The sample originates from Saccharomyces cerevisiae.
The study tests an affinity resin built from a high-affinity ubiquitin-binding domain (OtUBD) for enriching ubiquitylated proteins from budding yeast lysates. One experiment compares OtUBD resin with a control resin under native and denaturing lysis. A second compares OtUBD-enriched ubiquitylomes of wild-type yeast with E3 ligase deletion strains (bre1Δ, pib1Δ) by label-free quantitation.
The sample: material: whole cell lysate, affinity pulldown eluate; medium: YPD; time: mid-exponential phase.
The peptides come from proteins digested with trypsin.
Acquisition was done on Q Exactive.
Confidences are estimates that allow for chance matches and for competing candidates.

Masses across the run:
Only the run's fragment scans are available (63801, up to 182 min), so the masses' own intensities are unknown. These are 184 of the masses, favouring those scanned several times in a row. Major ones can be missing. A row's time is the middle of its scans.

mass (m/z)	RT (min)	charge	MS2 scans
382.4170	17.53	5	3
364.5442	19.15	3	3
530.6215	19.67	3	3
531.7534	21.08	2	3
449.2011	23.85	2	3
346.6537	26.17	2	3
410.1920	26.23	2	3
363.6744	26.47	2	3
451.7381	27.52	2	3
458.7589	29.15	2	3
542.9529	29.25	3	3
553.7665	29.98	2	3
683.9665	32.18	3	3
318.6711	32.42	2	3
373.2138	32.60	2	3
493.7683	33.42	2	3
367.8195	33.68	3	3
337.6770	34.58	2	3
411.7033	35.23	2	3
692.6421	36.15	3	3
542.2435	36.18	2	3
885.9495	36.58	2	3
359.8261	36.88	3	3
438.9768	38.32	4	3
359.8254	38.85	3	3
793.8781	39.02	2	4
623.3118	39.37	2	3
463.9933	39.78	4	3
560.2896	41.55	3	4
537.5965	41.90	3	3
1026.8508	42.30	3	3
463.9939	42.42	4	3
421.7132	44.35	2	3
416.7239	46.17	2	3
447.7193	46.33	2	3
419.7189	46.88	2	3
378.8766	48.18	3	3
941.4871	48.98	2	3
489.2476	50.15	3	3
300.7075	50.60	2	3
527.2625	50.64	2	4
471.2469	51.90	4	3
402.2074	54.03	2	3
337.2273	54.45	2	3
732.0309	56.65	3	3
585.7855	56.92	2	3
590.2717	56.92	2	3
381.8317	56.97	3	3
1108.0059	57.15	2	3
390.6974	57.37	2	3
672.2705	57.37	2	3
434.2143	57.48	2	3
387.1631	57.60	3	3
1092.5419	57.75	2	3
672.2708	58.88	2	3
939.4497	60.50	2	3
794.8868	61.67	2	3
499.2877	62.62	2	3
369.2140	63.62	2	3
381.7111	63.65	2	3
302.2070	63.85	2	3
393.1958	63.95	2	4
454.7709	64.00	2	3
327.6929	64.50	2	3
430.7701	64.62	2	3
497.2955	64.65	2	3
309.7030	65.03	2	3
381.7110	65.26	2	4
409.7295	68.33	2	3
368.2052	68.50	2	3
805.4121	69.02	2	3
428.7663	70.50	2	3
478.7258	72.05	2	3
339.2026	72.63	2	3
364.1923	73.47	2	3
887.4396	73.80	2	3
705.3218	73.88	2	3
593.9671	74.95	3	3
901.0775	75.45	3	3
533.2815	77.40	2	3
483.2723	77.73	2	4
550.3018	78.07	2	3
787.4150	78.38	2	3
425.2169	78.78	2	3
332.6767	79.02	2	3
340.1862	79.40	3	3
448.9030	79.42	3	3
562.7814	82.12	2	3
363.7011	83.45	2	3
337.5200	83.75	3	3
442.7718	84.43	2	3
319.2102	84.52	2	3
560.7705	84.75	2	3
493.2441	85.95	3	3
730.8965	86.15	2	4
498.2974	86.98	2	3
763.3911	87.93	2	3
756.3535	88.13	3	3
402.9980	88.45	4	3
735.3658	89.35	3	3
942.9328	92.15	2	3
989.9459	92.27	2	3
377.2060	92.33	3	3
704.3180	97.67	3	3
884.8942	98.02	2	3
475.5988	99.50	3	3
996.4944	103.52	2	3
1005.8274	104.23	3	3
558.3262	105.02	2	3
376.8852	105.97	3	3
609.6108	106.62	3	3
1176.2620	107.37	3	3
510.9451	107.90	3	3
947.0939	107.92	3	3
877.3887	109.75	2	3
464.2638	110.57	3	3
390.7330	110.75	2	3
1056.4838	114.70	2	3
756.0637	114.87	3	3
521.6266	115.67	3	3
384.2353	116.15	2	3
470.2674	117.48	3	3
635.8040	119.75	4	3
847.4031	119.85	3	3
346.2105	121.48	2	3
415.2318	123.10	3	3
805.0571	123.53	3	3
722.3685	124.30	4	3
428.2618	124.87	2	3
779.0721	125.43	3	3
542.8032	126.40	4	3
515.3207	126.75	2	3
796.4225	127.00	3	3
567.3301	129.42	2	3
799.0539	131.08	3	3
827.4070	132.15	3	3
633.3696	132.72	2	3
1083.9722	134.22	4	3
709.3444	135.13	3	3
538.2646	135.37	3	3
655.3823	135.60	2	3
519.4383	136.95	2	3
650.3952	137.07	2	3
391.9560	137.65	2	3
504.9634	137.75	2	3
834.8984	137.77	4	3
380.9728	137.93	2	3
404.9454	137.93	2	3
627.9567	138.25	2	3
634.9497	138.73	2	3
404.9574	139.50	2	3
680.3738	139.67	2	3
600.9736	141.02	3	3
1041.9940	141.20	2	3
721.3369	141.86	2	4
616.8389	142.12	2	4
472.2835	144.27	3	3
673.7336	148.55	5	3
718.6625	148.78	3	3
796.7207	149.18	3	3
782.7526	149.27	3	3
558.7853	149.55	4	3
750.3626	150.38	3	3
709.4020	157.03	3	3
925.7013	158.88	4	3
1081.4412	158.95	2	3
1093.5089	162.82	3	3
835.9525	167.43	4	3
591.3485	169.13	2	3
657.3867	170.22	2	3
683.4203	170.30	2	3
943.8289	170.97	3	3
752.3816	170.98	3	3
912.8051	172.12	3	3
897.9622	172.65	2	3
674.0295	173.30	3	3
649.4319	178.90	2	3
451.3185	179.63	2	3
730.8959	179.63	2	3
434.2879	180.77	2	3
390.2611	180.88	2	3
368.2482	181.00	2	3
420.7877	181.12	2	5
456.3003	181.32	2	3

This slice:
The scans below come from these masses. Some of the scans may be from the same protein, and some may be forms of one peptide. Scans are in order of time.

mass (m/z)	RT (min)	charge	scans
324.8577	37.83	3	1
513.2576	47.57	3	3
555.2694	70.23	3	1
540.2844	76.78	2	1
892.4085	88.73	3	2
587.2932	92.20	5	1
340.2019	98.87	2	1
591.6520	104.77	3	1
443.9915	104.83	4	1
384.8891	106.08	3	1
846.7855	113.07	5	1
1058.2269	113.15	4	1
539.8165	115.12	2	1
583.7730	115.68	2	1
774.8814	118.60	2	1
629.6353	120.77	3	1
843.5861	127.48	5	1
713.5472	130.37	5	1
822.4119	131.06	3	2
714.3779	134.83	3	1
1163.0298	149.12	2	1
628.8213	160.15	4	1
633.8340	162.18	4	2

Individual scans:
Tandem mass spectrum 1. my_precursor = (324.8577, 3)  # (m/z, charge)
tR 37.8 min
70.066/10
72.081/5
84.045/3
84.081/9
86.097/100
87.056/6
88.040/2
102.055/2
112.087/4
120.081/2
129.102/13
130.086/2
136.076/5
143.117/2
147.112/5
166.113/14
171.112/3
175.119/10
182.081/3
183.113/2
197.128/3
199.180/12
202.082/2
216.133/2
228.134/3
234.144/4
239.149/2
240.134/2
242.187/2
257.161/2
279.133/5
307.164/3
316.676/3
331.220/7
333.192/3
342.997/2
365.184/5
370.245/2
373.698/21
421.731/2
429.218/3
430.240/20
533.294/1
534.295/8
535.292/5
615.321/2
Ion assignments:
  72.081 immonium V
  86.097 immonium L/I
  87.056 immonium N
  88.040 immonium D
  112.087 immonium R-NH3
  166.113 y2^2
  175.119 y1
  199.180 a2
  202.082 int(NS)
  228.134 int(LN)
  316.676 y5^2
  331.220 y2
  365.184 y6-NH3^2
  373.698 y6^2
  421.731 y7-NH3^2
  429.218 y3-NH3
  430.240 y7^2
  615.321 y5-NH3
Rank 1: LLNSVDRR, probability 0.99

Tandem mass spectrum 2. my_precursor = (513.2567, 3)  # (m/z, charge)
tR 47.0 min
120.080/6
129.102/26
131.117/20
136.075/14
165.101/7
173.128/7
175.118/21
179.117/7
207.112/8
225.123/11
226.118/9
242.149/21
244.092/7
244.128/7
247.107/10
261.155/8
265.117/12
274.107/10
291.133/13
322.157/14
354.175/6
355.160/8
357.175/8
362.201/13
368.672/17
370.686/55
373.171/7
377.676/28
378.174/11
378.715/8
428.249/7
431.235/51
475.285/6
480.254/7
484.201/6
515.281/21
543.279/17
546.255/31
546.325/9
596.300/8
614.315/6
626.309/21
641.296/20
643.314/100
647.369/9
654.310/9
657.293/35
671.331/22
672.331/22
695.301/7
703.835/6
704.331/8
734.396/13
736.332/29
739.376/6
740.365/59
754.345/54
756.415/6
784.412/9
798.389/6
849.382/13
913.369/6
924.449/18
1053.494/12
Ion assignments: none
Rank 1: no confident match

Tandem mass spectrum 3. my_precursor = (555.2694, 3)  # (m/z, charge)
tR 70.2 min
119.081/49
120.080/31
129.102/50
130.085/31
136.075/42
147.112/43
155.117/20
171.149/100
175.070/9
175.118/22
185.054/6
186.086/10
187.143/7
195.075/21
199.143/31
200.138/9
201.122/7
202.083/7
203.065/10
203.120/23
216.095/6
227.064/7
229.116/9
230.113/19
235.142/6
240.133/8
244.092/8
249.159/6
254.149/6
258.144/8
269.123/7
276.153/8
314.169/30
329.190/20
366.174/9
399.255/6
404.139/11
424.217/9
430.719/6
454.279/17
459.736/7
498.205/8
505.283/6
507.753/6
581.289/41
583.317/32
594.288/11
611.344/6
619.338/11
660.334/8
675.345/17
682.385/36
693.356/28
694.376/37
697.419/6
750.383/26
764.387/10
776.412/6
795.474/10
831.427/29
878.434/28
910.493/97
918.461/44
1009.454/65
Ion assignments:
  120.080 immonium F
  129.102 y1-H2O
  130.085 y1-NH3
  147.112 y1
  230.113 b2
  258.144 y2-H2O
  276.153 y2
  404.139 int(DSSN)
  459.736 y8^2
  581.289 y5
  660.334 y12^2
  694.376 y6
  831.427 y7
  918.461 y8
Rank 1: TQDSSNISHIGTFEK, probability 0.99

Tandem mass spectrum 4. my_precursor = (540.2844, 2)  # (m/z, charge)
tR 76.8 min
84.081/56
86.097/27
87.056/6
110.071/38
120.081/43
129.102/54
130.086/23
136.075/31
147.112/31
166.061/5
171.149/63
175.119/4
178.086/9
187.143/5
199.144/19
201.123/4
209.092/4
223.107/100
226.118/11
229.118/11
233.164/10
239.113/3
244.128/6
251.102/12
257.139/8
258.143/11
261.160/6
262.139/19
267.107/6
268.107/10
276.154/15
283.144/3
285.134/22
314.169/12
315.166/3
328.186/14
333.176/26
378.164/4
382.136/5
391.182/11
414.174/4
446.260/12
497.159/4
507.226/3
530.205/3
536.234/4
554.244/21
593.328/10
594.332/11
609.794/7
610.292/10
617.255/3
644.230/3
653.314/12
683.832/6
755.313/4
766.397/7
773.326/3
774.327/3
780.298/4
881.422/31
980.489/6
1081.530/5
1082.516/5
Ion assignments:
  84.081 immonium K-NH3
  86.097 immonium L/I
  129.102 y1-H2O
  130.086 y1-NH3
  136.075 immonium Y
  147.112 y1
  171.149 a2
  199.144 b2
  258.143 y2-H2O
  276.154 y2
  314.169 b3
  328.186 int(VDL)
  378.164 int(VYD)
  391.182 y3
  536.234 y4-H2O
  554.244 y4
  653.314 y5
  766.397 y6
  881.422 y7
  980.489 y8
Rank 1: VVDLVYDEK, probability 0.99

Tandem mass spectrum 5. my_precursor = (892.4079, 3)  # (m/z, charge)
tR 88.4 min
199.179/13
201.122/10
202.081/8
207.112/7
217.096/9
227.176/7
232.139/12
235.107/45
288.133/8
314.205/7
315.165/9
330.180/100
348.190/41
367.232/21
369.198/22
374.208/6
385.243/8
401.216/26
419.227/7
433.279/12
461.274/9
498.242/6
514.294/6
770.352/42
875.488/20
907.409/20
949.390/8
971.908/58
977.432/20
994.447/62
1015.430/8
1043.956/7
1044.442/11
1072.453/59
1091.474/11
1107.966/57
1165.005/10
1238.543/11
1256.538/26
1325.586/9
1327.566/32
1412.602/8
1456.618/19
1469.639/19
Ion assignments:
  199.179 int(II-CO)
  201.122 int(SI)
  202.081 int(GGS)
  207.112 a2
  217.096 b2-H2O
  227.176 int(II)
  232.139 y2
  235.107 b2
  314.205 int(SII)
  330.180 b3-H2O
  348.190 b3
  369.198 y3
  385.243 int(SIIA)
  433.279 a4
  461.274 b4
  498.242 y4
  770.352 y7
  907.409 y8
  971.908 y18^2
  994.447 y9
  1015.430 y19^2
  1072.453 y21^2
  1107.966 y22^2
  1256.538 y11
  1327.566 y12
  1456.618 y13
Rank 1: FSIIAGGSPSSSQEAFDSHGNTEHGR, probability 0.99

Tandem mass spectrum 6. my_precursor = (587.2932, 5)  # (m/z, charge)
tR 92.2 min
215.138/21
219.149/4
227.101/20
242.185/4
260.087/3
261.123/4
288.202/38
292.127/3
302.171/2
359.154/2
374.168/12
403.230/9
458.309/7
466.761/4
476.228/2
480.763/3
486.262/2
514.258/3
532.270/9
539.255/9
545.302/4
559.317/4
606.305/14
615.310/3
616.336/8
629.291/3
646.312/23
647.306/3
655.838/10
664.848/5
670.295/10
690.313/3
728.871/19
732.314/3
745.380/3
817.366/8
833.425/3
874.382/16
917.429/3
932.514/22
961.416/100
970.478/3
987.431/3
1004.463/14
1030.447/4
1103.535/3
Ion assignments:
  260.087 int(SGD)
  288.202 y2
  359.154 int(VSGD)
  374.168 int(PEF)
  403.230 y3
  514.258 y4-H2O
  532.270 y4
  606.305 b11-H2O^2
  615.310 b11^2
  629.291 y5-NH3
  646.312 y5
  655.838 b12-H2O^2
  664.848 b12^2
  728.871 b13^2
  745.380 y6
  917.429 y8
  987.431 y9-NH3
  1004.463 y9
  1103.535 y10
Rank 1: IFHQHGIHSATVQPEFVSGDVNEDIR, probability 0.90
Looks chimeric with: TISGFMNYSR [z=2] - b2 215.138, b3 302.171, y4 539.255, y5 670.295, y6 817.366, y7 874.382, y8 961.416

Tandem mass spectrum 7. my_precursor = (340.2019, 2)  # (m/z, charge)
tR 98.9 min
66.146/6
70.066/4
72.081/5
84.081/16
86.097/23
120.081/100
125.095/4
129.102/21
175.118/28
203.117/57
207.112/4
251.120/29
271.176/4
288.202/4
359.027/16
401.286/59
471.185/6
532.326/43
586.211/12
Ion assignments: none
Rank 1: unknown

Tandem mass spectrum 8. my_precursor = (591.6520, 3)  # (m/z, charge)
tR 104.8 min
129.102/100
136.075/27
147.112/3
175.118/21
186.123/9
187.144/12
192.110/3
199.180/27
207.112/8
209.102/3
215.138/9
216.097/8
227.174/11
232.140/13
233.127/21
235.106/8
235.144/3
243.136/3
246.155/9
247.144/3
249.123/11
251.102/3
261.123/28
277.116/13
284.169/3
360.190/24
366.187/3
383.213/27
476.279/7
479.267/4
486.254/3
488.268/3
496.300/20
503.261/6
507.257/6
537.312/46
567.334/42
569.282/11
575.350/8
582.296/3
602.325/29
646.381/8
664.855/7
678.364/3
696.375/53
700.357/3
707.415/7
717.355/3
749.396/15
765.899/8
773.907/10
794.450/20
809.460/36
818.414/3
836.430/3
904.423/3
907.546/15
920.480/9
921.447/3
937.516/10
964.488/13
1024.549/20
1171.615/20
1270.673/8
Ion assignments:
  136.075 immonium Y
  175.118 y1
  186.123 int(GK)
  192.110 y3^2
  207.112 int(FS-CO)
  209.102 int(HA)
  216.097 int(SQ)
  233.127 int(PY-CO)
  235.106 int(FS)
  246.155 y2
  247.144 int(VF)
  261.123 int(PY)
  284.169 y5^2
  360.190 int(PYV)
  366.187 y3-NH3
  383.213 y3
  479.267 y4-NH3
  496.300 y4
  503.261 b5
  507.257 int(PYVF)
  567.334 y5
  602.325 b6
  678.364 y6-H2O
  696.375 y6
  749.396 b7
  765.899 y13^2
  809.460 y7
  818.414 b8-H2O
  836.430 b8
  920.480 y8-NH3
  937.516 y8
  964.488 b9
  1024.549 y9
  1171.615 y10
  1270.673 y11
Rank 1: GGKPYVFSQLEAIHAR, probability 0.99

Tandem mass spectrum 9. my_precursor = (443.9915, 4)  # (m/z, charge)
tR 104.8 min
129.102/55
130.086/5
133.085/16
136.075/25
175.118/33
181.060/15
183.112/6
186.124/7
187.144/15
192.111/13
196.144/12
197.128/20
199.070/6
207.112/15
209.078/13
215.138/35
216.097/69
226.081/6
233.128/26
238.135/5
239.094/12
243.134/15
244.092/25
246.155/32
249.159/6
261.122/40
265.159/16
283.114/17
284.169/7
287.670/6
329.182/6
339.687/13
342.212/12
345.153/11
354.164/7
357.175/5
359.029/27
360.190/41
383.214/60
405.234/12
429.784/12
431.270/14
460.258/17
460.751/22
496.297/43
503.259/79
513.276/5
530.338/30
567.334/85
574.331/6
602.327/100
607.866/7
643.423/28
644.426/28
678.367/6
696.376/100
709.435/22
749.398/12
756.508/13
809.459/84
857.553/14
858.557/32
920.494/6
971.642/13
The same neutral mass as scan 8, in a different charge state and at about the same time. The peaks in common include scan 8's y2, y3, y3^2, y4, y5, y5^2, y6 and y7.
Ion assignments:
  136.075 immonium Y
  175.118 y1
  186.124 int(GK)
  192.111 y3^2
  215.138 int(LE-CO)
  216.097 int(SQ)
  233.128 int(PY-CO)
  243.134 int(LE)
  246.155 y2
  261.122 int(PY)
  284.169 y5^2
  329.182 int(SQL)
  339.687 y6-H2O^2
  360.190 int(PYV)
  383.214 y3
  405.234 y7^2
  460.258 y8-H2O^2
  460.751 y8-NH3^2
  496.297 y4
  503.259 b5
  567.334 y5
  574.331 a6
  602.327 b6
  678.367 y6-H2O
  696.376 y6
  749.398 b7
  809.459 y7
  920.494 y8-NH3
Rank 1: GGKPYVFSQLEAIHAR, probability 0.99

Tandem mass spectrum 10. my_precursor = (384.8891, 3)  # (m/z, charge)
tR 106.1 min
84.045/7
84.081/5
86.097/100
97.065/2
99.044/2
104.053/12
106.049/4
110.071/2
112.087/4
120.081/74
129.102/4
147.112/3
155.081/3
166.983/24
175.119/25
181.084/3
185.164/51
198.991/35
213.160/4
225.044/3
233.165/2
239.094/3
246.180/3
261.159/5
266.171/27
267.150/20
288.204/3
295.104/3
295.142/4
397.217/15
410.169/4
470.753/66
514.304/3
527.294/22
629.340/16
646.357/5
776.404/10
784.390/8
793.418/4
Ion assignments:
  86.097 immonium L/I
  112.087 immonium R-NH3
  120.081 immonium F
  175.119 y1
  185.164 a2
  213.160 b2
  233.165 int(IF-CO)
  261.159 int(IF)
  266.171 y4^2
  267.150 int(FF-CO)
  295.142 int(FF)
  397.217 y6^2
  410.169 int(FFD)
  470.753 y7^2
  514.304 y4-NH3
  527.294 y8^2
  629.340 y5-NH3
  646.357 y5
  776.404 y6-NH3
Rank 1: VIFFDVTRR, probability 0.99

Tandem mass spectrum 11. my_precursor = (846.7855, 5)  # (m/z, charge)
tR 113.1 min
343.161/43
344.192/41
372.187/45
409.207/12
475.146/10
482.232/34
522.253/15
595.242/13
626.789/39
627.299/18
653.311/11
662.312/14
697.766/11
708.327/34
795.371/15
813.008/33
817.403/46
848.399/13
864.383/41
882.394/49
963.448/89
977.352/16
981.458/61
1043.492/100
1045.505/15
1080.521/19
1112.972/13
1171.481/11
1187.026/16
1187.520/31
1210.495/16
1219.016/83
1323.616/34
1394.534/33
Ion assignments:
  343.161 b3
  372.187 int(VSQG)
  409.207 y7^2
  475.146 int(PDM(+15.99)D)
  482.232 b9-H2O^2
  522.253 y9^2
  595.242 b5
  626.789 b12^2
  653.311 b13-H2O^2
  662.312 b13^2
  708.327 b6
  795.371 b7
  813.008 y22^3
  817.403 y7
  864.383 b8-H2O
  882.394 b8
  963.448 b9-H2O
  981.458 b9
  1043.492 y9
  1080.521 b10
  1112.972 y20^2
  1210.495 y22-NH3^2
  1219.016 y22^2
  1323.616 b13
Rank 1: NDIHDLSSVVGDAVSQGVPDM(+15.99)DGQTTDSSKDPEPNSEDKK, probability 0.90

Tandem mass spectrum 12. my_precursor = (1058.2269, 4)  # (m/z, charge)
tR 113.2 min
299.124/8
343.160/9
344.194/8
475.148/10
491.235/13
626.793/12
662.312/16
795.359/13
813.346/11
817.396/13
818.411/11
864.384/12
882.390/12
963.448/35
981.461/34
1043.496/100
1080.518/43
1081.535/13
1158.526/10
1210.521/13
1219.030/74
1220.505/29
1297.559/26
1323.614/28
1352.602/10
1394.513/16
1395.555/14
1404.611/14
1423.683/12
Same neutral mass as scan 11, at another charge and at about the same time. Recurring here: scan 11's b9, b10, b12^2, b13, b13^2, y7, y9 and y22^2.
Ion assignments:
  343.160 b3
  475.148 int(PDM(+15.99)D)
  491.235 b9^2
  626.793 b12^2
  662.312 b13^2
  795.359 b7
  817.396 y7
  864.384 b8-H2O
  882.390 b8
  963.448 b9-H2O
  981.461 b9
  1043.496 y9
  1080.518 b10
  1158.526 y10
  1219.030 y22^2
  1323.614 b13
  1404.611 y26^2
Rank 1: NDIHDLSSVVGDAVSQGVPDM(+15.99)DGQTTDSSKDPEPNSEDKK, probability 0.90

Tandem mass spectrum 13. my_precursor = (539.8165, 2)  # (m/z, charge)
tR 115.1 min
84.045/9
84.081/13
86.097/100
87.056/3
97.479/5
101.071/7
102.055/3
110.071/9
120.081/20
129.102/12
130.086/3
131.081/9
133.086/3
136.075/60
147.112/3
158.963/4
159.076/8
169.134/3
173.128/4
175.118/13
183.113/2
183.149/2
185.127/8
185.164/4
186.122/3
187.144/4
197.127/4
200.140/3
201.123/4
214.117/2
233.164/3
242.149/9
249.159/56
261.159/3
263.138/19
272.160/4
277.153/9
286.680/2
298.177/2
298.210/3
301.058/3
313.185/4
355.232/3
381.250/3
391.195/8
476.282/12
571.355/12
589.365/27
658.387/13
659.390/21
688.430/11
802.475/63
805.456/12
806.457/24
Ion assignments:
  86.097 immonium L/I
  87.056 immonium N
  136.075 immonium Y
  173.128 int(LS-CO)
  175.118 y1
  183.113 int(LS-H2O)
  186.122 int(NV-CO)
  201.123 int(LS)
  214.117 int(NV)
  249.159 a2
  277.153 b2
  391.195 b3
  476.282 y4
  571.355 y5-H2O
  589.365 y5
  688.430 y6
  802.475 y7
Rank 1: YINVLSITR, probability 0.99

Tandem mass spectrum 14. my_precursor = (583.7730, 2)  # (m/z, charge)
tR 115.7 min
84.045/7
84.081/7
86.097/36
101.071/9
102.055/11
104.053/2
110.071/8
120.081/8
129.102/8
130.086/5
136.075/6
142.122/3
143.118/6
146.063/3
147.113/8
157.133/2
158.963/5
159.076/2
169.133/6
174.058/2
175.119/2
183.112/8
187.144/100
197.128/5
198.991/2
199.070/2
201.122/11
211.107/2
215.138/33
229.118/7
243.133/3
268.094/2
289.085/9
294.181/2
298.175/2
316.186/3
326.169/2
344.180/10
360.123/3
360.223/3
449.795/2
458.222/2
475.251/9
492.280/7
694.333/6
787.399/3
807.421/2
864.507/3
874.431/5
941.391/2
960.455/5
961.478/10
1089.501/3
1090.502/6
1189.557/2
Ion assignments:
  84.081 immonium K-NH3
  86.097 immonium L/I
  104.053 immonium M
  120.081 immonium F
  129.102 y1-H2O
  130.086 y1-NH3
  146.063 a1
  147.113 y1
  174.058 b1
  289.085 b2
  294.181 y2
  360.123 b3
  475.251 y4-NH3
  492.280 y4
  694.333 y6
  807.421 y7
Rank 1: (+42.01)-MDAISDPTFK, probability 0.99

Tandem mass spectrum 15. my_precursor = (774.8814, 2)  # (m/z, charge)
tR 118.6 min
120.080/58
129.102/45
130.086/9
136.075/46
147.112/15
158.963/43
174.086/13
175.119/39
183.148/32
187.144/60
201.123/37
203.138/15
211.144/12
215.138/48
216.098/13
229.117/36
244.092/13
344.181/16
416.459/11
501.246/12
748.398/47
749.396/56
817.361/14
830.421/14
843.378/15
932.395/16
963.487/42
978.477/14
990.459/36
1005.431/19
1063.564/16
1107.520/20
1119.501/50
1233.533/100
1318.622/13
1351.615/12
Ion assignments:
  120.080 immonium F
  201.123 a2
  203.138 y2
  229.117 b2
  843.378 b7
  990.459 b8
  1119.501 b9
  1233.533 b10
Rank 1: VEEAREEFENIAL, probability 0.99

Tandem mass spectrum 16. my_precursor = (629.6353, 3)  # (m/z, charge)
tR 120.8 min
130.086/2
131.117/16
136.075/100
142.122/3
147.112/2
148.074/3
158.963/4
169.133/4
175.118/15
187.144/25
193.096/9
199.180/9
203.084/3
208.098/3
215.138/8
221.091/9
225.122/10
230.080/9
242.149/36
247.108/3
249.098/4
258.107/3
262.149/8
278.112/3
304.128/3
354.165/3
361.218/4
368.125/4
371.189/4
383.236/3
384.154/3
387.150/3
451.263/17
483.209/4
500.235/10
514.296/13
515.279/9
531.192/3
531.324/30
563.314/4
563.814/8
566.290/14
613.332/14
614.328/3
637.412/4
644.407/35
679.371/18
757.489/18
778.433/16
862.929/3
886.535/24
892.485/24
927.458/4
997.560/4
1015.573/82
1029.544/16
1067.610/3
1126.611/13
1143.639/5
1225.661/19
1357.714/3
Ion assignments:
  136.075 immonium Y
  175.118 y1
  193.096 a2
  203.084 b2-H2O
  221.091 b2
  368.125 int(GYM(+15.99))
  384.154 b3
  451.263 y3
  515.279 y8^2
  531.192 b4
  566.290 y4
  613.332 y10^2
  679.371 y5
  778.433 y6
  892.485 y7
  1029.544 y8
  1225.661 y10
Rank 1: YGYM(+15.99)MPVHNVIDIYR, probability 0.80 or YGYMM(+15.99)PVHNVIDIYR, probability 0.20
Positional isomers that this scan does not fully resolve.

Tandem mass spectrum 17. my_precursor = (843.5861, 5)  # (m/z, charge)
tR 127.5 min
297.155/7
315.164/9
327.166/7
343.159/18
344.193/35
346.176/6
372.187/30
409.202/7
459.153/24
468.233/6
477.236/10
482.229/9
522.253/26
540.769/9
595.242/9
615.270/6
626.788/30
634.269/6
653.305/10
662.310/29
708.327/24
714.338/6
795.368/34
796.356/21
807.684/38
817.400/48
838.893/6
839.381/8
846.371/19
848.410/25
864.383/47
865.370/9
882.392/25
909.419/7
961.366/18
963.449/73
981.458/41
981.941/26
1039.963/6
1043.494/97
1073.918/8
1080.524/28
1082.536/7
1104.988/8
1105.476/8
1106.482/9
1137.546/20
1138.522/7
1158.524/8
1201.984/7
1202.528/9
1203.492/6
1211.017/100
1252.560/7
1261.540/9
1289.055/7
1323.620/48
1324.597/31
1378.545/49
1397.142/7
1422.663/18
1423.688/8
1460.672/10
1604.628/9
Against scan 12, this peptide measures about 15.98 Da lighter. Shared peaks include that scan's b9, b10, b12^2, b13, b13^2, y7, y9 and y10. Shifted by that mass, divided by the ion's charge: that scan's y22^2 to 1211.017.
Ion assignments:
  315.164 a3
  343.159 b3
  372.187 int(VSQG)
  409.202 y7^2
  459.153 int(PDMD)
  482.229 b9-H2O^2
  522.253 y9^2
  540.769 b10^2
  595.242 b5
  626.788 b12^2
  653.305 b13-H2O^2
  662.310 b13^2
  708.327 b6
  795.368 b7
  807.684 y22^3
  817.400 y7
  838.893 y15^2
  839.381 b17-NH3^2
  864.383 b8-H2O
  865.370 b8-NH3
  882.392 b8
  963.449 b9-H2O
  981.458 b9
  981.941 y18^2
  1043.494 y9
  1080.524 b10
  1104.988 y20^2
  1137.546 b11
  1158.524 y10
  1211.017 y22^2
  1252.560 b12
  1289.055 y24^2
  1323.620 b13
  1422.663 b14
  1460.672 y13
Rank 1: NDIHDLSSVVGDAVSQGVPDMDGQTTDSSKDPEPNSEDKK, probability 0.99

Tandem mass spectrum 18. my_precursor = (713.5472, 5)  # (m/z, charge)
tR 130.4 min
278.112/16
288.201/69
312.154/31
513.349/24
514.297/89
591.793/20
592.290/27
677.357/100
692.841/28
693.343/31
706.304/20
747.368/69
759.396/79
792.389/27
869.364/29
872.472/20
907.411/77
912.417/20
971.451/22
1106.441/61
Ion assignments:
  288.201 y2
  312.154 int(PVD)
  514.297 y4
  591.793 y9^2
  592.290 y9^2 isotope
  677.357 y5
  706.304 b6
  747.368 y12^2
  792.389 y6
  869.364 b7
  907.411 y7
  971.451 b16^2
Rank 1: KSDM(+15.99)IDYLESHLNHLEKPVDFKDDYPELR with an M+1 precursor, probability 0.75 or KSDM(+15.99)IDYLESHLN(+0.98)HLEKPVDFKDDYPELR, probability 0.15
Either deamidation, or the instrument picked a heavier isotope.

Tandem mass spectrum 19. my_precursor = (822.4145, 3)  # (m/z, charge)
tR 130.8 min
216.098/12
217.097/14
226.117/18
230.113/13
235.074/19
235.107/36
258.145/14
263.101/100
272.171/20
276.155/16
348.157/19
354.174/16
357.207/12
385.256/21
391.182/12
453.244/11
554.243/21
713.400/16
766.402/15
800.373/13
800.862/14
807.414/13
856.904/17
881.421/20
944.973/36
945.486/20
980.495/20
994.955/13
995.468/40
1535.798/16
Against scan 4, this peptide measures about 1385.67 Da heavier. Shared peaks include that scan's y2, y3, y4, y6, y7 and y8.
Ion assignments:
  216.098 int(NT)
  226.117 int(PQ)
  235.107 a2
  258.145 y2-H2O
  263.101 b2
  276.155 y2
  354.174 int(PQQ)
  391.182 y3
  453.244 int(PQQV)
  554.243 y4
  766.402 y6
  881.421 y7
  944.973 y16^2
  980.495 y8
  1535.798 y13
Rank 1: FDVNTPQQVNDKVVDLVYDEK, probability 0.90

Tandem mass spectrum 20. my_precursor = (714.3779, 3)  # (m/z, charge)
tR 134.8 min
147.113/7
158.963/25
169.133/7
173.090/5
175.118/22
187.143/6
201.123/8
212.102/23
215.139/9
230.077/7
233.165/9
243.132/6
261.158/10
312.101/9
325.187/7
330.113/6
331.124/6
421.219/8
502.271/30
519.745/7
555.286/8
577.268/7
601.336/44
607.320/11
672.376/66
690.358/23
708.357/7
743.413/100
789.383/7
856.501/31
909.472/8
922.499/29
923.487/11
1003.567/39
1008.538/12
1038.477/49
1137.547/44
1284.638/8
Ion assignments:
  175.118 y1
  187.143 int(IT-CO)
  201.123 int(SI)
  215.139 int(IT)
  230.077 int(ND)
  233.165 int(FL-CO)
  261.158 int(FL)
  331.124 int(TND)
  502.271 y4
  519.745 b9^2
  577.268 b5-H2O
  601.336 y5
  672.376 y6
  690.358 b6-H2O
  708.357 b6
  743.413 y7
  856.501 y8
  1003.567 y9
  1038.477 b9
  1137.547 b10
Rank 1: EQIHSITNDVFLAAVNVNR with an M+1 precursor, probability 0.99

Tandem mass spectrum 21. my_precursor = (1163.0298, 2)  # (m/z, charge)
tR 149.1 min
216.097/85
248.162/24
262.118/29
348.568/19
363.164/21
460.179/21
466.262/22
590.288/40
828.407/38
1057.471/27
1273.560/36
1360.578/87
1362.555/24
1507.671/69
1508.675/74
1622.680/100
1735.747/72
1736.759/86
Ion assignments:
  216.097 b2
  248.162 y2
  262.118 int(NF)
  363.164 b3
  460.179 b4-NH3
  466.262 y4
  590.288 b5
  828.407 y8
  1057.471 y10
  1273.560 y12
  1360.578 y13
  1507.671 y14
  1508.675 y14 isotope
  1622.680 y15
  1735.747 y16
  1736.759 y16 isotope
Rank 1: TNFNLLDFSTDNDSSTSAFTK, probability 0.99

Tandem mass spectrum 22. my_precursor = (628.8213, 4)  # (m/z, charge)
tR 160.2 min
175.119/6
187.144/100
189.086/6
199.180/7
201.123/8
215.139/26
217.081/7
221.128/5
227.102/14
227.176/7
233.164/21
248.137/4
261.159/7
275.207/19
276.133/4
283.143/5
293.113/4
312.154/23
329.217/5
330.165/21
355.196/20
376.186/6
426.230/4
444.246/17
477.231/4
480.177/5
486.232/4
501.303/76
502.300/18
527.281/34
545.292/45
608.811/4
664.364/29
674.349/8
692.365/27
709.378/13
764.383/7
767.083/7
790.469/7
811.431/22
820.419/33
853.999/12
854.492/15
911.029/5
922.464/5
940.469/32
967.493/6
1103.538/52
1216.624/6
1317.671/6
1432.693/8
Ion assignments:
  187.144 int(TL-CO)
  189.086 int(DT-CO)
  201.123 int(SL)
  215.139 int(TL)
  217.081 int(DT)
  227.102 int(PE)
  233.164 int(FL-CO)
  248.137 int(FQ-CO)
  261.159 int(FL)
  275.207 y2
  276.133 int(FQ)
  293.113 int(YE)
  312.154 int(LDT-H2O)
  329.217 b3
  330.165 int(LDT)
  355.196 int(PEK)
  376.186 int(FLD)
  426.230 b4-H2O
  444.246 b4
  477.231 int(LDTF)
  501.303 y4
  527.281 b5-H2O
  545.292 b5
  608.811 y9^2
  664.364 y5
  674.349 b6-H2O
  692.365 b6
  764.383 y12-H2O^2
  811.431 y6
  820.419 b7
  922.464 y7-H2O
  940.469 y7
  967.493 b8
  1103.538 y8
  1216.624 y9
  1317.671 y10
  1432.693 y11
Rank 1: KSLDTFQFLDTLYEFYPEKK, probability 0.99

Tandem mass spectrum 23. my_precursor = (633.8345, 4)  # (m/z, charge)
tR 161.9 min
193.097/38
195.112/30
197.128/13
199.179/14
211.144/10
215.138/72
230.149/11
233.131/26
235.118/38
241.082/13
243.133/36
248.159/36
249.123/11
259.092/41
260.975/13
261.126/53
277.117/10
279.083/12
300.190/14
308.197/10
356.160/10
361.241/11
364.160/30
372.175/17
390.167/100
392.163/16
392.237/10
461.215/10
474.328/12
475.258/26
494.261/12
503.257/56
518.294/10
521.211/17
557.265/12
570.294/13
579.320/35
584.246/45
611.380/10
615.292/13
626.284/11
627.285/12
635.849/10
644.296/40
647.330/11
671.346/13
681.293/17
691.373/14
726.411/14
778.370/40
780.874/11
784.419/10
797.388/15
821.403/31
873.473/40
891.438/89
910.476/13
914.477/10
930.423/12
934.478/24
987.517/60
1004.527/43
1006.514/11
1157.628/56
Ion assignments:
  193.097 a2
  230.149 y2-H2O
  248.159 y2
  308.197 int(PPL)
  361.241 y3
  364.160 int(PHE)
  372.175 int(LEE)
  461.215 int(PHEP)
  474.328 y4
  494.261 y8^2
  579.320 y10^2
  584.246 b5
  611.380 y5
  635.849 y11^2
  671.346 int(PHEPPL)
  681.293 b6
  691.373 y12-H2O^2
  726.411 y6
  821.403 b15-H2O^2
  873.473 y7
  891.438 b8
  987.517 y8
  1004.527 b9
  1157.628 y10
Rank 1: GYPHEPPLLEEIGINFDHIITK, probability 0.99

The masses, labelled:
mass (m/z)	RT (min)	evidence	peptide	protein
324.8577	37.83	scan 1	LLNSVDRR	LAP2
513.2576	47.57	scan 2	unknown	-
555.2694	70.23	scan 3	TQDSSNISHIGTFEK	LAM6
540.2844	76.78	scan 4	VVDLVYDEK	YJR015W
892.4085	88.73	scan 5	FSIIAGGSPSSSQEAFDSHGNTEHGR	ZRC1
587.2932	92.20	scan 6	IFHQHGIHSATVQPEFVSGDVNEDIR	ZRC1
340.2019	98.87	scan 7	unknown	-
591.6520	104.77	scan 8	GGKPYVFSQLEAIHAR	LAP2
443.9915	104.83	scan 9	GGKPYVFSQLEAIHAR	LAP2
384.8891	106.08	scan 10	VIFFDVTRR	YJR015W
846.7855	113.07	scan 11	NDIHDLSSVVGDAVSQGVPDM(+15.99)DGQTTDSSKDPEPNSEDKK	YJR015W
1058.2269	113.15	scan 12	NDIHDLSSVVGDAVSQGVPDM(+15.99)DGQTTDSSKDPEPNSEDKK	YJR015W
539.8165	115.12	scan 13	YINVLSITR	LAM6
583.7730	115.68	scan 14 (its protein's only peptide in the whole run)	(+42.01)-MDAISDPTFK	TFB4 (rests on one peptide)
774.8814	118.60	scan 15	VEEAREEFENIAL	SMI1
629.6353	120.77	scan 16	YGYM(+15.99)MPVHNVIDIYR (site uncertain)	YJR015W
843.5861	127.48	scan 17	NDIHDLSSVVGDAVSQGVPDMDGQTTDSSKDPEPNSEDKK	YJR015W
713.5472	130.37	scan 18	KSDM(+15.99)IDYLESHLNHLEKPVDFKDDYPELR with an M+1 precursor (uncertain)	GTT3
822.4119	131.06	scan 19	FDVNTPQQVNDKVVDLVYDEK	YJR015W
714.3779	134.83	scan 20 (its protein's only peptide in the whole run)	EQIHSITNDVFLAAVNVNR with an M+1 precursor	PBY1 (rests on one peptide)
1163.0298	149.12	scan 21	TNFNLLDFSTDNDSSTSAFTK	GTT3
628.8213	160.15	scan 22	KSLDTFQFLDTLYEFYPEKK	LAP2
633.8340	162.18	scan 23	GYPHEPPLLEEIGINFDHIITK	YIP1

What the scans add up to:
- Scans 1, 8, 9 and 22: 3 peptides of Leucine aminopeptidase 2 (LAP2, Q10740). These scans cover residues 176-191, 463-482 and 637-644 of its 671 residues.
- Scans 3 and 13: 2 peptides of Membrane-anchored lipid-binding protein LAM6 (LAM6, Q08001). These scans cover residues 438-452 and 494-502 of its 693 residues.
- Scans 4, 10, 11, 12, 16, 17 and 19: 5 peptides of Uncharacterized endoplasmic reticulum membrane protein YJR015W (YJR015W, P47090). These scans cover residues 26-65, 174-194 and 445-468 of its 510 residues.
- Scans 5 and 6: 2 peptides of Vacuolar zinc transporter ZRC1 (ZRC1, P20107). These scans cover residues 358-383 and 386-411 of its 442 residues.
- Scans 18 and 21: 2 peptides of Glutathione transferase 3 (GTT3, P39996). These scans cover residues 33-61 and 137-157 of its 337 residues.